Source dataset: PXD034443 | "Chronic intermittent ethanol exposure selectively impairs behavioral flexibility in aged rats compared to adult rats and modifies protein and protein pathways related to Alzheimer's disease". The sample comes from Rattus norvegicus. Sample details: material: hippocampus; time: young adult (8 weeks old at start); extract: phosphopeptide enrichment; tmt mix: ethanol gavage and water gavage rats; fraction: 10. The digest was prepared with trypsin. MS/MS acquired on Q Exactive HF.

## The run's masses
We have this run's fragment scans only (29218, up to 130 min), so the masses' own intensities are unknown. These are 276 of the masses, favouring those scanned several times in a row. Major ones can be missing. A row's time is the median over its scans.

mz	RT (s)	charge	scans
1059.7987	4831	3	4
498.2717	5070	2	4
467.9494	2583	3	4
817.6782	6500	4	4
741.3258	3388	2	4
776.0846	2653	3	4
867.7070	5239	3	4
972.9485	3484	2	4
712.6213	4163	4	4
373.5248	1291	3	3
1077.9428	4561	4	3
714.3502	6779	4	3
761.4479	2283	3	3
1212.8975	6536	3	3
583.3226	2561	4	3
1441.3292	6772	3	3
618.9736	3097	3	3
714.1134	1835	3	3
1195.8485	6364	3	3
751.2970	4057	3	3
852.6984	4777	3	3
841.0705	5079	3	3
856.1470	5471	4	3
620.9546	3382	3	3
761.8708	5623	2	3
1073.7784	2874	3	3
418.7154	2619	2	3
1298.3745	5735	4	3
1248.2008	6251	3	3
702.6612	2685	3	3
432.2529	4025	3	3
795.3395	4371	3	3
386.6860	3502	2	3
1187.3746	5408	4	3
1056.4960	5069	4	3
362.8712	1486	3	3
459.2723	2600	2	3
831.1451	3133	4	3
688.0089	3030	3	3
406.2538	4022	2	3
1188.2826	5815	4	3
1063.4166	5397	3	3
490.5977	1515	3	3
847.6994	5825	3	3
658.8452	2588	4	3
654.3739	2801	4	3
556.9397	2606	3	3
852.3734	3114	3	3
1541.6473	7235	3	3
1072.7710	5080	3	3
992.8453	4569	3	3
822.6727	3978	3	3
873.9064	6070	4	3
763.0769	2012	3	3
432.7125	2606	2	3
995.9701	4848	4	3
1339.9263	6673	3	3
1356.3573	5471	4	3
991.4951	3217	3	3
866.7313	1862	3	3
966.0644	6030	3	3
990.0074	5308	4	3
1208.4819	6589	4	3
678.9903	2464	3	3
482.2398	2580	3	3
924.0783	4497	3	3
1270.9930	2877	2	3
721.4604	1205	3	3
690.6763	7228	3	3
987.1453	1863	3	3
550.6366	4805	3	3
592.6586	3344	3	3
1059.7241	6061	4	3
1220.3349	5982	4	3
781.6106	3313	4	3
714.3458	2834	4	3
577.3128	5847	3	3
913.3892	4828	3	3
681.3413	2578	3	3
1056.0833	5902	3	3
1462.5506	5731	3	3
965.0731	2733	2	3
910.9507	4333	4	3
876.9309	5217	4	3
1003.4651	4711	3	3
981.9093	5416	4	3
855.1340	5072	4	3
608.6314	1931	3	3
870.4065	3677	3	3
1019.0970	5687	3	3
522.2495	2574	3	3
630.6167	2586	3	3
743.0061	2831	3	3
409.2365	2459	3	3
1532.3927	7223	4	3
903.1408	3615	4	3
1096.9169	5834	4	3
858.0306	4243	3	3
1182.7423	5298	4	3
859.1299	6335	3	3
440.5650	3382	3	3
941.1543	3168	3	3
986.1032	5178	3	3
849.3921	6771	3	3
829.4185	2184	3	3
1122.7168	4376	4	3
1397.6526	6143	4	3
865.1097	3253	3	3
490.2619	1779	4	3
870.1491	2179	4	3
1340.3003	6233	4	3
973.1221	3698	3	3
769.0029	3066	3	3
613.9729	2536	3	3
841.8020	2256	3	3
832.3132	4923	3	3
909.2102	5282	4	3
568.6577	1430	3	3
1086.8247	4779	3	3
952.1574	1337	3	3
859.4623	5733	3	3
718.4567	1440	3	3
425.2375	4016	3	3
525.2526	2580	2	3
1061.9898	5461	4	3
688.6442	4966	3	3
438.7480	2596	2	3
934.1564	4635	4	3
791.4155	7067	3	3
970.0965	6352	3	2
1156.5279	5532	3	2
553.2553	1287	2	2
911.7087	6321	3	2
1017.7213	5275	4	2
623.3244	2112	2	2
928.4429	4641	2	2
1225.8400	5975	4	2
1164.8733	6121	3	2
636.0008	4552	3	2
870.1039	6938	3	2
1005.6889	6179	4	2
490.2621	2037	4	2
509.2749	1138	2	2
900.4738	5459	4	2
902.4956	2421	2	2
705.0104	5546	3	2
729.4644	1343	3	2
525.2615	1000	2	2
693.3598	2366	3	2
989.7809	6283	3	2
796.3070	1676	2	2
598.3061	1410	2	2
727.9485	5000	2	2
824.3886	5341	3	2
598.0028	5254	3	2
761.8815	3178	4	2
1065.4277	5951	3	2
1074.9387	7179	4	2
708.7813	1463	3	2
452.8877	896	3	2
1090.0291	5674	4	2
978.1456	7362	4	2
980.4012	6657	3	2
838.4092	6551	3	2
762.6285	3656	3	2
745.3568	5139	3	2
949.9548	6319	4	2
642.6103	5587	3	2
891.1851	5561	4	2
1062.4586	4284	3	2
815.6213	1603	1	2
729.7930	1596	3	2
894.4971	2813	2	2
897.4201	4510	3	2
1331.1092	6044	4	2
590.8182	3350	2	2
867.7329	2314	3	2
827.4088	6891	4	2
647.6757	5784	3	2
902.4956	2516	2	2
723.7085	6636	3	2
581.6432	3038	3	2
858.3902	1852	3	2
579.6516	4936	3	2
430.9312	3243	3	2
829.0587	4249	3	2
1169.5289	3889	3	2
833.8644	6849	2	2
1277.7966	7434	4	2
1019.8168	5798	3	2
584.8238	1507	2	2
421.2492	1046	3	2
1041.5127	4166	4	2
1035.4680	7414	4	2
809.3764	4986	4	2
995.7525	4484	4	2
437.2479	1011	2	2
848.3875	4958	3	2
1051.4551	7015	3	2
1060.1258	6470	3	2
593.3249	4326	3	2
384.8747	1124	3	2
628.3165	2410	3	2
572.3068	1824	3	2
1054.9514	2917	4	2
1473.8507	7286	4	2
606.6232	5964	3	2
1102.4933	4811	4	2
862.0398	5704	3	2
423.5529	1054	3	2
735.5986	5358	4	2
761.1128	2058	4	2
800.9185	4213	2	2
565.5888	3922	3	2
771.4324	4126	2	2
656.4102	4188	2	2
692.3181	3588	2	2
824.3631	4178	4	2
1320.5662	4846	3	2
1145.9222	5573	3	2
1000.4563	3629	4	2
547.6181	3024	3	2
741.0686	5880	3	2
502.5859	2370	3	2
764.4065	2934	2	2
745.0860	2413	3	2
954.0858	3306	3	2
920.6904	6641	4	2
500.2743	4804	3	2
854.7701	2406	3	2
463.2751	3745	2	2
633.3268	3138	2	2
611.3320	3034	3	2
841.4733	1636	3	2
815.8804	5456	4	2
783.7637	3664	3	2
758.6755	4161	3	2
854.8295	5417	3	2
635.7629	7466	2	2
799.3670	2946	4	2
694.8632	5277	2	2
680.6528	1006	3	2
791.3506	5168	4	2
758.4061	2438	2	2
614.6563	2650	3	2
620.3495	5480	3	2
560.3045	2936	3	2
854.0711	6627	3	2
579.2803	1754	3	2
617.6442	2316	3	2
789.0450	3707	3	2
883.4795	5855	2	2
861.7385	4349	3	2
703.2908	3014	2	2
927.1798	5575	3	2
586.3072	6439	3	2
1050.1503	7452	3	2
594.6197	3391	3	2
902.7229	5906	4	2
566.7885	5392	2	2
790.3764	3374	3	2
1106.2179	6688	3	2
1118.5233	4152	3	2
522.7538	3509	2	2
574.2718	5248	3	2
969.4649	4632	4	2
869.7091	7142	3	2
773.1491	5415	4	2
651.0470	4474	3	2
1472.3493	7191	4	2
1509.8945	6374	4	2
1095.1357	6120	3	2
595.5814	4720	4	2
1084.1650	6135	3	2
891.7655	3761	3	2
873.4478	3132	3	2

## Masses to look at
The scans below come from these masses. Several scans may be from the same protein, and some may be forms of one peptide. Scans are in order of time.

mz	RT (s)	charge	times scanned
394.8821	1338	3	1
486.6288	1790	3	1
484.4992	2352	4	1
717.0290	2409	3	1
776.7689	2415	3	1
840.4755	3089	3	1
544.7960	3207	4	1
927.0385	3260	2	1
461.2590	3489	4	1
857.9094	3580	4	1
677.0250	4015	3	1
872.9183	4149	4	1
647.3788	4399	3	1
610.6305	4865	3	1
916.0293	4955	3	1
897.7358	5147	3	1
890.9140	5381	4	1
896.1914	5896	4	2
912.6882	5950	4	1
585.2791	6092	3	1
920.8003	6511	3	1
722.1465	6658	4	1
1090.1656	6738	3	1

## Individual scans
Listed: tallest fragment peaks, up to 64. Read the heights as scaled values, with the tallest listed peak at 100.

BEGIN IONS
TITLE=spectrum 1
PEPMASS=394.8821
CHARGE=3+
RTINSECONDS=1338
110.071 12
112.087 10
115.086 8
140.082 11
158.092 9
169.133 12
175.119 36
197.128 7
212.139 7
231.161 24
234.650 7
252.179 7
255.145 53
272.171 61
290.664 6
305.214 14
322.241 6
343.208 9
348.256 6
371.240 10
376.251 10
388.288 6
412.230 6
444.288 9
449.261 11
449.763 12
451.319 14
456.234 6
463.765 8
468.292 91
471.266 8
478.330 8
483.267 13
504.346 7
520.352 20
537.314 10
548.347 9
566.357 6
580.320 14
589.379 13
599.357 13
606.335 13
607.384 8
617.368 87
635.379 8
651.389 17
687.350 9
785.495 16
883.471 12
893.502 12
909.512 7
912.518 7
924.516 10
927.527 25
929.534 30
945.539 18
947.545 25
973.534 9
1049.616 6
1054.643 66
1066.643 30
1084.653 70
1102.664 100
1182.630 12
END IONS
Marked peaks: y1 = 175.119 | y2 = 272.171 | y3 = 371.240 | y4 = 468.292 | y4^2 = 234.650 | b1^2 = 231.161 | b2 = 548.347 | b5^2 = 456.234 | y1-17 = 158.092 | y2-17 = 255.145 | y5-98 = 537.314 | b3-98 = 617.368 | a2 = 520.352 | a3 = 687.350 | p = 1182.630 | imm. R-17 = 112.087 | tag ion = 305.214
Interpretation: (tmtpro)-RSS(ph)PVPR - 98%

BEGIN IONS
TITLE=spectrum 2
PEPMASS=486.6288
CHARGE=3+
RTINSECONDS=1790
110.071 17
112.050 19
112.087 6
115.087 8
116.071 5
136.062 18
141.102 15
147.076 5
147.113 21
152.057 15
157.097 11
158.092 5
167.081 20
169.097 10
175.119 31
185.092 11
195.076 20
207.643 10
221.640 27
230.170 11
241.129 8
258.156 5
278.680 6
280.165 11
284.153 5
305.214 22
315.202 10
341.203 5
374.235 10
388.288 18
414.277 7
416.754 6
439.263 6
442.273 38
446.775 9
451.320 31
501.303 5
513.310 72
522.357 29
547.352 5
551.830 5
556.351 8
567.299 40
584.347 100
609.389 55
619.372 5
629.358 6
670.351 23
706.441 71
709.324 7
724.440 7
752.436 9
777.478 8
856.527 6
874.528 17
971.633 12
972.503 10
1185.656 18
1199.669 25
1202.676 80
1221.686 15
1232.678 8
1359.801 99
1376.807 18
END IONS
Marked peaks: y1 = 451.320 | y2 = 522.357 | y3 = 609.389 | y4 = 706.441 | y5 = 777.478 | y6 = 874.528 | b1 = 442.273 | b1^2 = 221.640 | b2 = 513.310 | b3 = 584.347 | b4^2 = 341.203 | b5 = 752.436 | y6-18 = 856.527 | a1 = 414.277 | a3 = 556.351 | a5 = 724.440 | internal AP-28 = 141.102 | internal PS-28 = 157.097 | internal PS-18 = 167.081 | internal AP = 169.097 | internal PS = 185.092 | imm. H = 110.071 | tag ion = 305.214
Interpretation: (tmtpro)-HAAPAPSAK(tmtpro) - 99%

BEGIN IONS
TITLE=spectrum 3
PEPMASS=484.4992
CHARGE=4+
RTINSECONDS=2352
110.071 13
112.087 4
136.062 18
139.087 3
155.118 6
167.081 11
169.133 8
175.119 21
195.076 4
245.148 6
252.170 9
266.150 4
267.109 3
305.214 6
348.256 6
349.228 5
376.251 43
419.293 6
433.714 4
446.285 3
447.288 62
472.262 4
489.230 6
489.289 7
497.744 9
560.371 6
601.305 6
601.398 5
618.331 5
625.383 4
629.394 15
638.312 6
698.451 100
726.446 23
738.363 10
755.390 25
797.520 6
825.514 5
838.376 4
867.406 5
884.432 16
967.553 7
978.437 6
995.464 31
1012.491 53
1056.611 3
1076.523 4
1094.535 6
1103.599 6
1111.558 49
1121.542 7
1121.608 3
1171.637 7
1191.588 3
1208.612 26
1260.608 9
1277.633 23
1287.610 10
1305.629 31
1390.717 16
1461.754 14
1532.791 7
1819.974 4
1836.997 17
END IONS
Marked peaks: y1 = 175.119 | y4 = 489.289 | y4^2 = 245.148 | y5 = 618.331 | y6 = 755.390 | y7 = 884.432 | y8 = 1012.491 | y9 = 1111.558 | y10 = 1208.612 | b1 = 376.251 | b2 = 447.288 | b3 = 560.371 | y4-17 = 472.262 | y5-17 = 601.305 | y6-17 = 738.363 | y7-17 = 867.406 | y7-18^2 = 433.714 | y8-17 = 995.464 | y8-18^2 = 497.744 | y9-17 = 1094.535 | y10-17 = 1191.588 | y11-98 = 1277.633 | y12-98 = 1390.717 | y13-98 = 1461.754 | b4-98 = 629.394 | b5-98 = 726.446 | b6-98 = 825.514 | a1 = 348.256 | a2 = 419.293 | internal EH = 267.109 | imm. H = 110.071 | imm. R-17 = 112.087 | tag ion = 305.214
Interpretation: (tmtpro)-AALS(ph)PVQEHETGRR - 99%

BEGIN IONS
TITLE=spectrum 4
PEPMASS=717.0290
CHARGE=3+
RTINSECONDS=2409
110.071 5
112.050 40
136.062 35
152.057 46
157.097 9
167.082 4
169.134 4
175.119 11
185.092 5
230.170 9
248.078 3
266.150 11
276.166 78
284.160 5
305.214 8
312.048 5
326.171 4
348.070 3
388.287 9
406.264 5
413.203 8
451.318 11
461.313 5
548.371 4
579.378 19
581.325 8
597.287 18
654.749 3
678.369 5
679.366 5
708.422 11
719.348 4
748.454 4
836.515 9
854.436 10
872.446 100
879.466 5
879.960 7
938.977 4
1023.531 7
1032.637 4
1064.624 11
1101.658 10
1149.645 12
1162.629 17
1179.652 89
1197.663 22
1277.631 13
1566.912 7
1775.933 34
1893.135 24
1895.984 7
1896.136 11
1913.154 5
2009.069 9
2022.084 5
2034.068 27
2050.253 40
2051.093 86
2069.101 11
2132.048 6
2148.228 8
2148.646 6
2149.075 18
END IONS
Marked peaks: y1 = 175.119 | y2 = 276.166 | y8 = 872.446 | b1 = 461.313 | b4^2 = 406.264 | b8 = 1277.631 | y8-18 = 854.436 | b7-98 = 1064.624 | b8-98 = 1179.652 | b14-98 = 1775.933 | p = 2149.075 | internal PPSSLD = 597.287 | tag ion = 305.214
Interpretation: (tmtpro)-RPPRPSS(ph)DPPSSLDTR - 60%; or (tmtpro)-RPPRPS(ph)SDPPSSLDTR - 30%

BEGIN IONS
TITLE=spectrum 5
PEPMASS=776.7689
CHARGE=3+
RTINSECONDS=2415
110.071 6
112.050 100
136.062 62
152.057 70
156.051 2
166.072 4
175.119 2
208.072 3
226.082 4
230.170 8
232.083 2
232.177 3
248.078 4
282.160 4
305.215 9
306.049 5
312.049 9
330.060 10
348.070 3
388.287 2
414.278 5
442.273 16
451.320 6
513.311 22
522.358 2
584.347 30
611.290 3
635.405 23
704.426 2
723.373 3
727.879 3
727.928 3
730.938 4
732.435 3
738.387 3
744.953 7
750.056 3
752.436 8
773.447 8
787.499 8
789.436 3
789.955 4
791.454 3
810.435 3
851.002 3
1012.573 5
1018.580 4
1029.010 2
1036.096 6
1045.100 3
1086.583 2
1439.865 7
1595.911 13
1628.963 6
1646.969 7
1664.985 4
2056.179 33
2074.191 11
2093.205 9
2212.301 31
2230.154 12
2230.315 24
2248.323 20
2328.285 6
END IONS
Relative to scan 2, this peptide measures about 870.42 Da heavier. Recurring here: scan 2's b1, b2, b3, b5 and y1.
Marked peaks: y1 = 451.320 | y3 = 635.405 | b1 = 442.273 | b2 = 513.311 | b3 = 584.347 | b5 = 752.436 | b9 = 1439.865 | y4-98 = 704.426 | y5-98 = 791.454 | y11-98 = 1646.969 | b11-98 = 1595.911 | a1 = 414.278 | p = 2328.285 | imm. H = 110.071 | tag ion = 305.215
Interpretation: (tmtpro)-HAAPAPSAK(tmtpro)SS(ph)PSK(tmtpro) - 90%; or (tmtpro)-HAAPAPSAK(tmtpro)S(ph)SPSK(tmtpro) - 10%

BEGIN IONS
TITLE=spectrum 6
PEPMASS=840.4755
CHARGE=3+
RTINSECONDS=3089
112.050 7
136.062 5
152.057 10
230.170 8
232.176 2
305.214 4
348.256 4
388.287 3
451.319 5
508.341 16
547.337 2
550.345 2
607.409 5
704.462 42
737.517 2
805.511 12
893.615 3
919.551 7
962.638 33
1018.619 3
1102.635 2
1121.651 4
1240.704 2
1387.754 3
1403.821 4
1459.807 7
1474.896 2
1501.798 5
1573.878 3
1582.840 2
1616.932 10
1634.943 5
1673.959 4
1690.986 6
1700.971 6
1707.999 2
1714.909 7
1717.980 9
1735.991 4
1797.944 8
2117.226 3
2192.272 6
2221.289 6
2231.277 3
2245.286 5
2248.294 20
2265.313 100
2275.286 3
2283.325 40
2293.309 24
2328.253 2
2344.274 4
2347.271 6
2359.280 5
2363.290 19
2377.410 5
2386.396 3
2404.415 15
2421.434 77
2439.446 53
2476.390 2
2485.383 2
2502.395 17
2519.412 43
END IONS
Marked peaks: y1 = 451.319 | y2 = 508.341 | y3 = 607.409 | y4 = 704.462 | y5 = 805.511 | y6 = 919.551 | y7 = 1018.619 | y11 = 1459.807 | b1 = 737.517 | b2 = 893.615 | b6 = 1387.754 | b7 = 1501.798 | b9 = 1714.909 | b3-98 = 962.638 | b5-18 = 1240.704 | b7-98 = 1403.821 | b9-98 = 1616.932 | b10-98 = 1717.980 | b10-18 = 1797.944 | p = 2519.412 | tag ion = 305.214
Interpretation: (tmtpro)-K(tmtpro)RS(ph)PTENVNTPVGK(tmtpro) - 99%

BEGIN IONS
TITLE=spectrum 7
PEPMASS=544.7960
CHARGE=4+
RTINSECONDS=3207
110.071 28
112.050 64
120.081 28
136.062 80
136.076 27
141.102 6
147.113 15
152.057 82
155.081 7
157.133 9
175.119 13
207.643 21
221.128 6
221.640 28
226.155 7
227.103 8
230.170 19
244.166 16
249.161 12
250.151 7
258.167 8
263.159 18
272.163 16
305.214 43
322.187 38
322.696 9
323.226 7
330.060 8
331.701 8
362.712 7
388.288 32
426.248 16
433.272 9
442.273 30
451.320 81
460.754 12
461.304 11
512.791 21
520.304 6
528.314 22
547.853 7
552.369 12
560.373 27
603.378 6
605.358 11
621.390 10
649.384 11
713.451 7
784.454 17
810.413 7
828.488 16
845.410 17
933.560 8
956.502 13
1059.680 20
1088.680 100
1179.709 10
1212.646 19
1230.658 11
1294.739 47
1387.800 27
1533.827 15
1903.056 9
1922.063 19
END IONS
Marked peaks: y1 = 451.320 | y2 = 552.369 | b1 = 442.273 | b1^2 = 221.640 | b2^2 = 272.163 | b5 = 1179.709 | b6 = 1294.739 | y3-98 = 621.390 | y4-98 = 784.454 | y6-98 = 956.502 | b2-18^2 = 263.159 | p-98^4 = 520.304 | internal K(tmtpro)GD = 605.358 | imm. H = 110.071 | imm. F = 120.081 | imm. Y = 136.076 | tag ion = 305.214
Interpretation: (tmtpro)-HTFK(tmtpro)GDYS(ph)TK(tmtpro) - 95%

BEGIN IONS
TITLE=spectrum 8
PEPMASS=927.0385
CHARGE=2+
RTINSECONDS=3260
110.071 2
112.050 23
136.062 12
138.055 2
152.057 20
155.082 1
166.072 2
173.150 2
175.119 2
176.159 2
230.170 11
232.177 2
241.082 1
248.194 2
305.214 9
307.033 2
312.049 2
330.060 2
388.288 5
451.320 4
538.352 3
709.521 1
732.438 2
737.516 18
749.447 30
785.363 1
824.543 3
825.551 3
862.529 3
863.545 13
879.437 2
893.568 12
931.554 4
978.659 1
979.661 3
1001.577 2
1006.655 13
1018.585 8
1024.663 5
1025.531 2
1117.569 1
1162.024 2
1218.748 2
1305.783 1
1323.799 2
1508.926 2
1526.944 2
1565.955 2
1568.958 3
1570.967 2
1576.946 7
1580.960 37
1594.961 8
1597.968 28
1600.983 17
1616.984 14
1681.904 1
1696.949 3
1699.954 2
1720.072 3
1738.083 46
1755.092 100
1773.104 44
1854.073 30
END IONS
Marked peaks: y1 = 451.320 | y2 = 538.352 | y4 = 749.447 | y5 = 862.529 | b1 = 737.516 | b2 = 824.543 | y6-98 = 931.554 | y7-98 = 1018.585 | b3-98 = 893.568 | b4-98 = 1006.655 | a1 = 709.521 | tag ion = 305.214
Interpretation: (tmtpro)-K(tmtpro)SS(ph)LPNSK(tmtpro) - 99%

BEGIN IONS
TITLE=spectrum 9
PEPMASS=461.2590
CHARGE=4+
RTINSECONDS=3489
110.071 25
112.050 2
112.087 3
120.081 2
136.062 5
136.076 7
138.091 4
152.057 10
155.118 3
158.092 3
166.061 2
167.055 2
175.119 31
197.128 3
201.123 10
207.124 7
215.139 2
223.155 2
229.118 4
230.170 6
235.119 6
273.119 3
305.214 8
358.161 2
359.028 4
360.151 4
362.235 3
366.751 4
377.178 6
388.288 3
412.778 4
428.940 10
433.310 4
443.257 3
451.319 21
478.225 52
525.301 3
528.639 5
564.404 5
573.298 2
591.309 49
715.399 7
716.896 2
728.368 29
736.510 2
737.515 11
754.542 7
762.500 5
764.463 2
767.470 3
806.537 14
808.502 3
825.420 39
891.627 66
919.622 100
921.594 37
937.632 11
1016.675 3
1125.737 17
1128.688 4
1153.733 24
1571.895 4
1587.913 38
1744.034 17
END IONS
Marked peaks: y1 = 175.119 | y3 = 377.178 | y4 = 478.225 | y5 = 591.309 | y6 = 728.368 | y7 = 825.420 | b1 = 737.515 | y1-17 = 158.092 | y2-17 = 273.119 | y3-17 = 360.151 | y5-18 = 573.298 | b2-98 = 806.537 | b3-98 = 919.622 | b4-98 = 1016.675 | b5-98 = 1153.733 | internal IT-18 = 197.128 | internal PH-28 = 207.124 | internal IT = 215.139 | internal PH = 235.119 | imm. H = 110.071 | imm. R-17 = 112.087 | tag ion = 305.214
Interpretation: (tmtpro)-K(tmtpro)S(ph)IPHITSDR - 99%

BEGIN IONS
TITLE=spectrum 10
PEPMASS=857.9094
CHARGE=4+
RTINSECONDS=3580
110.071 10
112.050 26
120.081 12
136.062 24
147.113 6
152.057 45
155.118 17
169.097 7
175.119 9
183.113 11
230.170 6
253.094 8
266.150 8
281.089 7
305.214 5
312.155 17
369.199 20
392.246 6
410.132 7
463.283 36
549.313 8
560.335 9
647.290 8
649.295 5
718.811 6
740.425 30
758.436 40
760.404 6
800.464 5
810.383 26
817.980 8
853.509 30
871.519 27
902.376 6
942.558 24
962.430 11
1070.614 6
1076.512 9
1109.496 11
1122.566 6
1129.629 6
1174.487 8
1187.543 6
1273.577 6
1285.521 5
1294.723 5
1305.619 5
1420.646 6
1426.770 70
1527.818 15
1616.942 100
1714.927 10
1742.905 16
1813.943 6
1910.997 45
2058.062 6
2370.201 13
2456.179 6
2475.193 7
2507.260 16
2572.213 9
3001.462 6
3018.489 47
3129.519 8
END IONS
Marked peaks: no ion series assigned
Interpretation: no confident match

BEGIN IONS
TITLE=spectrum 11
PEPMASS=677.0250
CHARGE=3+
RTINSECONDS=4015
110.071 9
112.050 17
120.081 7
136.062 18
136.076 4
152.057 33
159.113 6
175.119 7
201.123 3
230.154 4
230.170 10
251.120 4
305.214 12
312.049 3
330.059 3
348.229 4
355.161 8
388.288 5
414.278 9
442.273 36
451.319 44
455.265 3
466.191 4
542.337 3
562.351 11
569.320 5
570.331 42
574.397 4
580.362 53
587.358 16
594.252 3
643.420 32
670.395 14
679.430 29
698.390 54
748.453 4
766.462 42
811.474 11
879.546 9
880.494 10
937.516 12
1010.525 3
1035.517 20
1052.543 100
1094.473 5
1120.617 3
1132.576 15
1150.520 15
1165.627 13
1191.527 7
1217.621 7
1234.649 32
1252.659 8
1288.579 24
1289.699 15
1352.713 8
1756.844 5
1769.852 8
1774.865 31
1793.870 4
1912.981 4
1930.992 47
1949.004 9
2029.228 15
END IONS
Marked peaks: y1 = 451.319 | y2 = 580.362 | y3 = 679.430 | y4 = 766.462 | y5 = 879.546 | b1 = 442.273 | b2 = 570.331 | b3 = 698.390 | b4 = 811.474 | b7 = 1150.520 | y2-18 = 562.351 | y4-18 = 748.453 | y8-98 = 1120.617 | b5-98 = 880.494 | b6-98 = 937.516 | b7-98 = 1052.543 | b8-98 = 1165.627 | b9-98 = 1252.659 | a1 = 414.278 | a2 = 542.337 | a3 = 670.395 | internal LS = 201.123 | imm. H = 110.071 | tag ion = 305.214
Interpretation: (tmtpro)-HQQLS(ph)GDLSVEK(tmtpro) - 99%

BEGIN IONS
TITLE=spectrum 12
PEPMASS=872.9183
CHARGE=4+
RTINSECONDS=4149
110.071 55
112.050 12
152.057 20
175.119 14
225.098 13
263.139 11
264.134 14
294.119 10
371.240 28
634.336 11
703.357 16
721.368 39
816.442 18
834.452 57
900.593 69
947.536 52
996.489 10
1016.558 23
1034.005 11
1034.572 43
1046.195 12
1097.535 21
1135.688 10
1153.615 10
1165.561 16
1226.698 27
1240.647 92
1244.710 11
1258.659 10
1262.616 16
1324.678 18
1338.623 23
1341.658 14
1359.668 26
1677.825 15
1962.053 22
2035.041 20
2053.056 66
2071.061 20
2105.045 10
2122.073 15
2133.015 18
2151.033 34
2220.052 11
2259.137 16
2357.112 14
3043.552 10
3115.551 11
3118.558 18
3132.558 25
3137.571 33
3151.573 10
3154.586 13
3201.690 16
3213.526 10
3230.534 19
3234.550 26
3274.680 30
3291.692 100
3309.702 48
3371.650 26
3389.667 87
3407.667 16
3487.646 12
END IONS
Marked peaks: y1 = 175.119 | y3 = 371.240 | y5 = 900.593 | y8 = 1324.678 | y16 = 2151.033 | b3 = 634.336 | b4 = 721.368 | b5 = 834.452 | b6 = 947.536 | b7 = 1034.572 | b9 = 1338.623 | y8-98 = 1226.698 | y16-98 = 2053.056 | y16-18 = 2133.015 | y17-98 = 2220.052 | y18-98 = 2357.112 | b4-18 = 703.357 | b5-18 = 816.442 | b7-18 = 1016.558 | b8-18 = 1153.615 | b9-98 = 1240.647 | b17-98^2 = 1034.005 | internal SH = 225.098 | imm. H = 110.071
Interpretation: (tmtpro)-EEASLLSHS(ph)PGTSNQNQPC(cam)S(ph)PK(tmtpro)PVR - 80%; or (tmtpro)-EEASLLSHSPGTS(ph)NQNQPC(cam)S(ph)PK(tmtpro)PVR - 5%

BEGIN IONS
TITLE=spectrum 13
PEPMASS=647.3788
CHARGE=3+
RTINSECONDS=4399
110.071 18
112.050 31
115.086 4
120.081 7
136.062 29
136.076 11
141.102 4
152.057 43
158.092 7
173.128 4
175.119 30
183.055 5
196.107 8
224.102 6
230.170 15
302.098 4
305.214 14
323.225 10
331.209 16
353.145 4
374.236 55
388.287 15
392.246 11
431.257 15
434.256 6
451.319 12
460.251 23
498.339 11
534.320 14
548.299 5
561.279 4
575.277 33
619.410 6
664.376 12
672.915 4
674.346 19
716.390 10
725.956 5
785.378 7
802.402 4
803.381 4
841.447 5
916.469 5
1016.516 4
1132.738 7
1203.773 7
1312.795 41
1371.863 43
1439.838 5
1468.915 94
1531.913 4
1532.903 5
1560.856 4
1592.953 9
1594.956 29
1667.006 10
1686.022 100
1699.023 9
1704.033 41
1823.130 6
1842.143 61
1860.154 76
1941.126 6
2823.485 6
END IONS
Marked peaks: y1 = 175.119 | y4 = 498.339 | y7 = 1132.738 | y8 = 1203.773 | y10 = 1371.863 | y11 = 1468.915 | y1-17 = 158.092 | y11-18^2 = 725.956 | b8-98^2 = 672.915 | tag ion = 305.214
Interpretation: (tmtpro)-S(ph)PPAATTK(tmtpro)PLLR - 99%

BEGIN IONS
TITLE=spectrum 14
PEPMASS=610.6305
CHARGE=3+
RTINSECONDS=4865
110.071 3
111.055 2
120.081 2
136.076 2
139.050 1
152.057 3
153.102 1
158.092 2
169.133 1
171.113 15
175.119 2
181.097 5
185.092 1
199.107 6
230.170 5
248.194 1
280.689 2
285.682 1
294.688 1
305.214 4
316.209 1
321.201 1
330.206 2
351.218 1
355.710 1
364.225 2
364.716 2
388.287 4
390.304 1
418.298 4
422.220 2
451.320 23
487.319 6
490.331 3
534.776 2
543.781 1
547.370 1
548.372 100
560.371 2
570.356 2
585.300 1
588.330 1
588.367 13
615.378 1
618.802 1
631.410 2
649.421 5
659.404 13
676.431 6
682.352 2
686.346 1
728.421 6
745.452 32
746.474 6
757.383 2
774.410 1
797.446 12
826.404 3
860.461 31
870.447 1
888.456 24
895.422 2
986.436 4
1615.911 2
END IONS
Marked peaks: y1 = 451.320 | y2 = 548.372 | y3 = 649.421 | y4 = 746.474 | b1 = 418.298 | b2 = 585.300 | b3 = 686.346 | b4 = 757.383 | y3-18 = 631.410 | y3-18^2 = 316.209 | b2-98 = 487.319 | b3-98 = 588.367 | b4-98 = 659.404 | b5-98 = 826.404 | b6-98 = 986.436 | a1 = 390.304 | internal PT-28 = 171.113 | internal PT-18 = 181.097 | internal PT = 199.107 | tag ion = 305.214
Interpretation: (tmtpro)-LS(ph)TAS(ph)C(cam)PTPK(tmtpro) - 95%

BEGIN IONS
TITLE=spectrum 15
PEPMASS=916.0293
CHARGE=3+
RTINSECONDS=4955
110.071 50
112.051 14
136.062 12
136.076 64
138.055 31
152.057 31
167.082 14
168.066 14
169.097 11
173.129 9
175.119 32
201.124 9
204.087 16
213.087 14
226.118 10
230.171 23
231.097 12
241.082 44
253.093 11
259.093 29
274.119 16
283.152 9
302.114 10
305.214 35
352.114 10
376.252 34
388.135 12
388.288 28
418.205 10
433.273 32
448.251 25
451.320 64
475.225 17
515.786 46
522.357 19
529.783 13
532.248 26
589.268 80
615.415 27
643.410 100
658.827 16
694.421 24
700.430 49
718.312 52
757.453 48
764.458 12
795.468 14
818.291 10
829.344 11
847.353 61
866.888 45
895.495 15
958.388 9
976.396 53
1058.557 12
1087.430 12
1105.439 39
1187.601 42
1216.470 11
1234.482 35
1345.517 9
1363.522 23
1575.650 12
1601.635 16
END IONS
Marked peaks: y1 = 175.119 | y4 = 418.205 | y5 = 475.225 | y6 = 532.248 | y7 = 589.268 | y8 = 718.312 | y9 = 847.353 | y10 = 976.396 | y11 = 1105.439 | y12 = 1234.482 | y13 = 1363.522 | b1 = 376.252 | b2 = 433.273 | b4 = 643.410 | b5 = 700.430 | b6 = 757.453 | y9-18 = 829.344 | y10-18 = 958.388 | y11-18 = 1087.430 | y12-18 = 1216.470 | y13-18 = 1345.517 | a4 = 615.415 | internal EE-28 = 231.097 | internal EE-18 = 241.082 | internal EE = 259.093 | internal EEE = 388.135 | imm. Y = 136.076 | tag ion = 305.214
Interpretation: (tmtpro)-AGPLGGS(ph)S(ph)YEEEEEEEGGGGGER - 75%; or (tmtpro)-AGPLGGS(ph)SY(ph)EEEEEEEGGGGGER - 15%; or (tmtpro)-AGPLGGSS(ph)Y(ph)EEEEEEEGGGGGER - 10%

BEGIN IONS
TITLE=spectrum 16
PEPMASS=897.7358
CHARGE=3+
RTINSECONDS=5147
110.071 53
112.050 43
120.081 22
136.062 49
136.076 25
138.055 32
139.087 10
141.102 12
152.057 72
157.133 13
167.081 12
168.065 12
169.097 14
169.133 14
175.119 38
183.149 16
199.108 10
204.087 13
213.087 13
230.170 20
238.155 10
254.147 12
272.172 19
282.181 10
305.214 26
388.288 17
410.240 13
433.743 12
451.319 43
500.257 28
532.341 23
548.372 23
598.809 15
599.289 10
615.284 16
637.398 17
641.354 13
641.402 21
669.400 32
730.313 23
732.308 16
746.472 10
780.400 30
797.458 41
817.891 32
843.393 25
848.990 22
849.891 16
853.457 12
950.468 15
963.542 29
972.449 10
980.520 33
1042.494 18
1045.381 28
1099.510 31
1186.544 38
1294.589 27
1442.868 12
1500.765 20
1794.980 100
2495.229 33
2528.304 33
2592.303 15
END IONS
Marked peaks: y1 = 175.119 | y2 = 272.172 | y4 = 500.257 | y5 = 615.284 | y6 = 730.313 | y7 = 843.393 | y9 = 1042.494 | y10 = 1099.510 | y11 = 1186.544 | b2 = 532.341 | b3 = 669.400 | b4 = 797.458 | b5-98^2 = 433.743 | b6-98 = 980.520 | b8-98 = 1294.589 | a3 = 641.402 | imm. H = 110.071 | imm. F = 120.081 | tag ion = 305.214
Interpretation: (tmtpro)-NLHQS(ph)NFS(ph)LSGAQIDDNNPR - 98%

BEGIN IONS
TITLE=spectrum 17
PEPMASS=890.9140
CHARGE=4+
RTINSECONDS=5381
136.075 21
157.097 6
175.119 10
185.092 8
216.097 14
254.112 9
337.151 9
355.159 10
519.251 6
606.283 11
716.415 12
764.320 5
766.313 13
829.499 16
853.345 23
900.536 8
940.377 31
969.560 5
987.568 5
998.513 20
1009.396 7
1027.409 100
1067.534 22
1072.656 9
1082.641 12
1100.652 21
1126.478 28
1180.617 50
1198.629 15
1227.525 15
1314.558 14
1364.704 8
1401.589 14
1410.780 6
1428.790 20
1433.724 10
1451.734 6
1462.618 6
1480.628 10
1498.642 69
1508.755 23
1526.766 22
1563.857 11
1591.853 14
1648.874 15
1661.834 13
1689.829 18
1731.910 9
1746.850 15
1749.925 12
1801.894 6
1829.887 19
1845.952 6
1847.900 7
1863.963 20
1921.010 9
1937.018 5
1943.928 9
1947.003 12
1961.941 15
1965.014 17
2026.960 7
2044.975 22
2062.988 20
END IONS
Marked peaks: y1 = 175.119 | y4 = 519.251 | y5 = 606.283 | y6 = 766.313 | y7 = 853.345 | y8 = 940.377 | y9 = 1027.409 | y10 = 1126.478 | y11 = 1227.525 | y12 = 1314.558 | y13 = 1401.589 | y14 = 1498.642 | b5 = 998.513 | b7 = 1198.629 | b11 = 1526.766 | b12 = 1689.829 | b13 = 1746.850 | b14 = 1847.900 | b15 = 1961.941 | b16 = 2062.988 | y9-18 = 1009.396 | y14-18 = 1480.628 | b3-98 = 716.415 | b4-98 = 829.499 | b5-98 = 900.536 | b6-98 = 987.568 | b6-18 = 1067.534 | b7-98 = 1100.652 | b7-18 = 1180.617 | b9-18 = 1364.704 | b10-18 = 1451.734 | b11-98 = 1428.790 | b11-18 = 1508.755 | b12-98 = 1591.853 | b13-98 = 1648.874 | b14-98 = 1749.925 | b14-18 = 1829.887 | b15-98 = 1863.963 | b15-18 = 1943.928 | b16-98 = 1965.014 | b16-18 = 2044.975 | a12 = 1661.834 | internal PS-28 = 157.097 | internal PS = 185.092 | internal TN = 216.097 | imm. Y = 136.075
Interpretation: (tmtpro)-RWS(ph)LASLPSSGYGTNTPSSTVSSSC(cam)SSQER - 99%

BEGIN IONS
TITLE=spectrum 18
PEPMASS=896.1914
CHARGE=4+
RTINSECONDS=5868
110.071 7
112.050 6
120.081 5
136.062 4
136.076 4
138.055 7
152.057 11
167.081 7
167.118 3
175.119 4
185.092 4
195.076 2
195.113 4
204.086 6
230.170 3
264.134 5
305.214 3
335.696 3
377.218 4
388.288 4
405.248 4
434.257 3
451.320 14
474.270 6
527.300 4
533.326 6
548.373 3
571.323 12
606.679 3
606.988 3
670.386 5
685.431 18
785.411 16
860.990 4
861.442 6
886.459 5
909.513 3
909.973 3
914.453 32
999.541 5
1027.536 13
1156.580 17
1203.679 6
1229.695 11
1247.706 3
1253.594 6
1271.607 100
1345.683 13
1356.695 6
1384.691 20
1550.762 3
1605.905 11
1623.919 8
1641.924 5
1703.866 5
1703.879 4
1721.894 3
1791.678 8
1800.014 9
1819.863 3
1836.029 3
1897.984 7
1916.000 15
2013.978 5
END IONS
Marked peaks: y1 = 451.320 | y3 = 685.431 | y9 = 1345.683 | y13 = 1819.863 | y15 = 2013.978 | b1 = 434.257 | b2 = 533.326 | b3 = 670.386 | b3^2 = 335.696 | b4 = 785.411 | b5 = 914.453 | b6 = 1027.536 | b7 = 1156.580 | b8 = 1271.607 | b9 = 1384.691 | y7-98^2 = 527.300 | y9-98 = 1247.706 | y13-98 = 1721.894 | y14-98^2 = 909.973 | y15-98 = 1916.000 | b8-18 = 1253.594 | b11-18 = 1550.762 | a5 = 886.459 | a6 = 999.541 | a9 = 1356.695 | internal PS-18 = 167.081 | internal PP-28 = 167.118 | internal PS = 185.092 | internal PP = 195.113 | internal PPPL = 405.248 | imm. H = 110.071 | tag ion = 305.214
Interpretation: (tmtpro)-EVHDELEDLPSPPPPLS(ph)PPPTTS(ph)PHK(tmtpro) - 75%; or (tmtpro)-EVHDELEDLPSPPPPLS(ph)PPPT(ph)TSPHK(tmtpro) - 10%; or (tmtpro)-EVHDELEDLPSPPPPLS(ph)PPPTT(ph)SPHK(tmtpro) - 10%

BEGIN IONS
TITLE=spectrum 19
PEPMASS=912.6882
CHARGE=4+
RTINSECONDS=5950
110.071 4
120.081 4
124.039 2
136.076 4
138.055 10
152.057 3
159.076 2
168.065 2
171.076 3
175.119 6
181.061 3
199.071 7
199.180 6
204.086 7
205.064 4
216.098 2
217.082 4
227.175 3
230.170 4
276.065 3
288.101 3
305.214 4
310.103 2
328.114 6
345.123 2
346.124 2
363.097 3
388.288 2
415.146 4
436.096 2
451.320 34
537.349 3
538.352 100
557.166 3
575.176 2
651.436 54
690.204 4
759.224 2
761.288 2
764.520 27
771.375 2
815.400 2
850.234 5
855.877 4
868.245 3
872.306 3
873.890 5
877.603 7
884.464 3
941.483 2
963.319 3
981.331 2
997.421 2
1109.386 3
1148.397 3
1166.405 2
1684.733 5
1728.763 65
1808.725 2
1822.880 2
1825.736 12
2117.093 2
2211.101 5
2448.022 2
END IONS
Marked peaks: y1 = 451.320 | y2 = 538.352 | y3 = 651.436 | y4 = 764.520 | y5 = 877.603 | b2 = 217.082 | b3 = 346.124 | b7 = 868.245 | b8 = 981.331 | b9 = 1109.386 | b10 = 1166.405 | b2-18 = 199.071 | b3-18 = 328.114 | b4-18 = 415.146 | b5-18 = 575.176 | b6-18 = 690.204 | b7-18 = 850.234 | b8-18 = 963.319 | b10-18 = 1148.397 | b24-18 = 2448.022 | internal GT = 159.076 | internal LL-28 = 199.180 | internal GM(ox) = 205.064 | internal GGT = 216.098 | internal LL = 227.175 | internal C(cam)D = 276.065 | internal SC(cam)D = 363.097 | internal C(cam)DC(cam) = 436.096 | imm. H = 110.071 | imm. F = 120.081 | tag ion = 305.214
Interpretation: ESESC(cam)DC(cam)LQGFQLTHSLGGGTGSGM(ox)GTLLISK(tmtpro) - 90%

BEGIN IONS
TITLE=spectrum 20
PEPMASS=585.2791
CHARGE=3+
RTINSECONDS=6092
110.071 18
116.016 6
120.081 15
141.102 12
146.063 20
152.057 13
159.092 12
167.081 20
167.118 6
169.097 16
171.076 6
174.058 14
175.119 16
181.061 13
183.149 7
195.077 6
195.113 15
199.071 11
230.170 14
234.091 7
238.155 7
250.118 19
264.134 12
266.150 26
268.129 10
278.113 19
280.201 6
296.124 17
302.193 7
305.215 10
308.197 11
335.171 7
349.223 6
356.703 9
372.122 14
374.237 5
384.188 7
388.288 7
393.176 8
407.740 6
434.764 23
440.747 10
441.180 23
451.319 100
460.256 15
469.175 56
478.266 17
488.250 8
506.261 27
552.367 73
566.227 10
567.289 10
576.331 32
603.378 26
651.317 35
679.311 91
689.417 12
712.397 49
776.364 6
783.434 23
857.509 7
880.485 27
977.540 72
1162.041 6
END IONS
Marked peaks: y1 = 451.319 | y2 = 552.367 | y3 = 712.397 | y3^2 = 356.703 | y4 = 783.434 | y5 = 880.485 | y5^2 = 440.747 | y6 = 977.540 | b1 = 174.058 | b3-98 = 372.122 | b4-98 = 469.175 | b5-98 = 566.227 | b6-98 = 679.311 | b7-98 = 776.364 | a1 = 146.063 | internal PA-28 = 141.102 | internal PP-28 = 167.118 | internal PA = 169.097 | internal PP = 195.113 | internal PPA = 266.150 | internal PPL = 308.197 | tag ion = 305.215
Interpretation: (ac)-MES(ph)PPLPPAC(cam)TK(tmtpro) - 99%

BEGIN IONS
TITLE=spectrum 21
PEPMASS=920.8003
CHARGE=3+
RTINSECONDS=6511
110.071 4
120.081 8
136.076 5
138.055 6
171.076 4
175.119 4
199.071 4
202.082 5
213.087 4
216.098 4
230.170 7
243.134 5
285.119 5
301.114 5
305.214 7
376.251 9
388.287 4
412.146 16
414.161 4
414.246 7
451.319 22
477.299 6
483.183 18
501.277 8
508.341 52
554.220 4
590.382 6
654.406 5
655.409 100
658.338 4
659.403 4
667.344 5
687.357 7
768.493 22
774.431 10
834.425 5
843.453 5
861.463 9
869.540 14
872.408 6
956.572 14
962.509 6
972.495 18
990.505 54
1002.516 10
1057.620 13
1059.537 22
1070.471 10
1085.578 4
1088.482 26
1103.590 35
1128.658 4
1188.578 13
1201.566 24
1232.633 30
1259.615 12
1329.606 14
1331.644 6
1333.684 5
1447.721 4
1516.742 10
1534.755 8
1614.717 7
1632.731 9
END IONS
Marked peaks: y1 = 451.319 | y2 = 508.341 | y3 = 655.409 | y4 = 768.493 | y5 = 869.540 | y6 = 956.572 | y7 = 1057.620 | y8 = 1128.658 | y16^2 = 1002.516 | b1 = 376.251 | b2 = 477.299 | b3 = 590.382 | b5 = 872.408 | b7 = 1088.482 | b8 = 1201.566 | b12 = 1632.731 | b4-98 = 659.403 | b5-98 = 774.431 | b6-98 = 861.463 | b7-98 = 990.505 | b7-18 = 1070.471 | b8-98 = 1103.590 | b9-98 = 1232.633 | b10-98 = 1333.684 | b11-98 = 1447.721 | b12-98 = 1534.755 | b12-18 = 1614.717 | internal NS = 202.082 | internal TN = 216.098 | internal EI = 243.134 | imm. F = 120.081 | tag ion = 305.214
Interpretation: (tmtpro)-ATLS(ph)DSEIETNSATSTIFGK(tmtpro) - 98%

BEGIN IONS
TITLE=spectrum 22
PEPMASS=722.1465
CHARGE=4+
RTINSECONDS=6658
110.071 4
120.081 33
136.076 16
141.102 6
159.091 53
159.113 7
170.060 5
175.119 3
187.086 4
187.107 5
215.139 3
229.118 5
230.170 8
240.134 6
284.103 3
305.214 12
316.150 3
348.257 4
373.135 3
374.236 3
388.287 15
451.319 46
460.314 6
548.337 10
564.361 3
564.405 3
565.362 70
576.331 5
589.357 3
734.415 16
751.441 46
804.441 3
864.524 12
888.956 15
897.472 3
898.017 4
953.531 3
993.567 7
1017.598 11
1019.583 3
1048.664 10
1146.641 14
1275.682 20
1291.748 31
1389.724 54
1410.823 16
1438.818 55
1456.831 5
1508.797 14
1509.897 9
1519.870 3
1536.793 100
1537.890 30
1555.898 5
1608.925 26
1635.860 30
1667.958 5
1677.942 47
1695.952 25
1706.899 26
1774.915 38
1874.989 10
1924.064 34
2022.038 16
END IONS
Marked peaks: y1 = 451.319 | y2 = 565.362 | y3 = 751.441 | y4 = 864.524 | y5 = 993.567 | b3 = 1017.598 | b4 = 1146.641 | b5 = 1275.682 | b6 = 1389.724 | b7 = 1536.793 | b8 = 1635.860 | b9 = 1706.899 | b10^2 = 897.472 | b12 = 2022.038 | y2-17 = 548.337 | y3-17 = 734.415 | b3-98^2 = 460.314 | b4-98 = 1048.664 | b5-98^2 = 589.357 | b6-98 = 1291.748 | b7-98 = 1438.818 | b8-98 = 1537.890 | b9-98 = 1608.925 | b10-98 = 1695.952 | b10-17^2 = 888.956 | b11-18 = 1874.989 | b11-98^2 = 898.017 | b12-98 = 1924.064 | a7 = 1508.797 | internal SV-28 = 159.113 | internal SV = 187.107 | internal VE = 229.118 | internal SVE = 316.150 | internal EEN = 373.135 | imm. F = 120.081 | imm. W = 159.091 | tag ion = 305.214
Interpretation: (tmtpro)-S(ph)LK(tmtpro)EENFVASVELWNK(tmtpro) - 99%

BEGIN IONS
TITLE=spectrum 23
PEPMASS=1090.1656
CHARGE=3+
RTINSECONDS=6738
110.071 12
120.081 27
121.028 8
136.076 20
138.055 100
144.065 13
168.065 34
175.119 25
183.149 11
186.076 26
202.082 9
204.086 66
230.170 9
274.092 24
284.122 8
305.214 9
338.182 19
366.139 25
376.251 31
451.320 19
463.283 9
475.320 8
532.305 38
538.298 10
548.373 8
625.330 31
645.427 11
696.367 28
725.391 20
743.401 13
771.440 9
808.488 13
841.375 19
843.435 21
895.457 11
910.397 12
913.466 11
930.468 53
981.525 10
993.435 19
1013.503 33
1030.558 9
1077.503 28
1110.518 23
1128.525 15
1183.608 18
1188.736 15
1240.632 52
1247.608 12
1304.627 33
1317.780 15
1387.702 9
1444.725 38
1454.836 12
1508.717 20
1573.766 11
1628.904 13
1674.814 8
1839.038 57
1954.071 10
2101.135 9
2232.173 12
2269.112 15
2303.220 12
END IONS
Marked peaks: y1 = 175.119 | y2 = 338.182 | y4 = 538.298 | y5 = 625.330 | y6 = 696.367 | y7 = 843.435 | y8 = 930.468 | y9 = 1077.503 | y11 = 1247.608 | y12 = 1304.627 | y14 = 1508.717 | b1 = 376.251 | b2 = 463.283 | b5 = 841.375 | b8 = 1128.525 | y9-64 = 1013.503 | y11-64 = 1183.608 | y12-64 = 1240.632 | y13-64 = 1387.702 | y14-64 = 1444.725 | y15-64 = 1573.766 | y16-64 = 1674.814 | b3-98 = 532.305 | b5-98 = 743.401 | b6-18 = 910.397 | b8-98 = 1030.558 | b8-18 = 1110.518 | imm. F = 120.081 | imm. Y = 136.076 | tag ion = 305.214
Interpretation: (tmtpro)-ASS(ph)PNSTVSNNSTEGFGGIM(ox)SFASSLYR - 98%

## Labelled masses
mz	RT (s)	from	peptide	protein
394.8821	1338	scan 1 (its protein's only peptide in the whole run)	(tmtpro)-RSS(ph)PVPR	Synm (rests on one peptide)
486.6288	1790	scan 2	(tmtpro)-HAAPAPSAK(tmtpro)	Crmp1
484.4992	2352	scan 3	(tmtpro)-AALS(ph)PVQEHETGRR	Mast1
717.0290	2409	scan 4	(tmtpro)-RPPRPSS(ph)DPPSSLDTR (site uncertain)	Mast1
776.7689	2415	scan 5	(tmtpro)-HAAPAPSAK(tmtpro)SS(ph)PSK(tmtpro) (site uncertain)	Crmp1
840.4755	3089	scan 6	(tmtpro)-K(tmtpro)RS(ph)PTENVNTPVGK(tmtpro)	Madd
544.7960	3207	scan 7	(tmtpro)-HTFK(tmtpro)GDYS(ph)TK(tmtpro)	Nectin1
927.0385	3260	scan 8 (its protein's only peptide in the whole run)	(tmtpro)-K(tmtpro)SS(ph)LPNSK(tmtpro)	Ptprd (rests on one peptide)
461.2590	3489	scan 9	(tmtpro)-K(tmtpro)S(ph)IPHITSDR	Crmp1
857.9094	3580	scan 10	unknown	-
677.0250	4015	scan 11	(tmtpro)-HQQLS(ph)GDLSVEK(tmtpro)	Mast1
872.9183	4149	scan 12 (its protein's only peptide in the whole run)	(tmtpro)-EEASLLSHS(ph)PGTSNQNQPC(cam)S(ph)PK(tmtpro)PVR (site uncertain)	Pcif1 (rests on one peptide)
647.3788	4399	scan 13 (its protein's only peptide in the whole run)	(tmtpro)-S(ph)PPAATTK(tmtpro)PLLR	Paqr9 (rests on one peptide)
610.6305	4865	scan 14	(tmtpro)-LS(ph)TAS(ph)C(cam)PTPK(tmtpro)	Gphn
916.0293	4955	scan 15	(tmtpro)-AGPLGGS(ph)S(ph)YEEEEEEEGGGGGER (site uncertain)	Nectin1
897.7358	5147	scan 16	(tmtpro)-NLHQS(ph)NFS(ph)LSGAQIDDNNPR	Crmp1
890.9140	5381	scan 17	(tmtpro)-RWS(ph)LASLPSSGYGTNTPSSTVSSSC(cam)SSQER	Mast1
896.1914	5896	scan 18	(tmtpro)-EVHDELEDLPSPPPPLS(ph)PPPTTS(ph)PHK(tmtpro) (site uncertain)	Gphn
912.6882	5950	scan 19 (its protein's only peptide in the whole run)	ESESC(cam)DC(cam)LQGFQLTHSLGGGTGSGM(ox)GTLLISK(tmtpro)	Tubb2a (or a close relative) (rests on one peptide)
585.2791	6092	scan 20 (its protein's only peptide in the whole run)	(ac)-MES(ph)PPLPPAC(cam)TK(tmtpro)	Klhl2 (rests on one peptide)
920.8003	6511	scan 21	(tmtpro)-ATLS(ph)DSEIETNSATSTIFGK(tmtpro)	Madd
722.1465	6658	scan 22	(tmtpro)-S(ph)LK(tmtpro)EENFVASVELWNK(tmtpro)	a variant or close relative of Madd
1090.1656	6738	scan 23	(tmtpro)-ASS(ph)PNSTVSNNSTEGFGGIM(ox)SFASSLYR	Madd

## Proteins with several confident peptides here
- Scans 2, 5, 9 and 16: 4 peptides of Dihydropyrimidinase-related protein 1 (Crmp1, Q62950). These scans cover residues 7-16, 512-525 and 533-552 of its 572 residues.
- Scans 3, 4, 11 and 17: 4 peptides of Microtubule-associated serine/threonine-protein kinase 1 (Mast1, Q810W7). These scans cover residues 88-117, 823-838, 891-902 and 1411-1424 of its 1570 residues.
- Scans 6, 21, 22 and 23: 4 peptides of MAP kinase-activating death domain protein (Madd, O08873) or of its close relatives.
- Scans 7 and 15: 2 peptides of Nectin-1 (Nectin1, A6J3U6). These scans cover residues 382-391 and 427-449 of its 515 residues.
- Scans 14 and 18: 2 peptides of Gephyrin (Gphn, Q03555). These scans cover residues 191-216 and 292-301 of its 768 residues.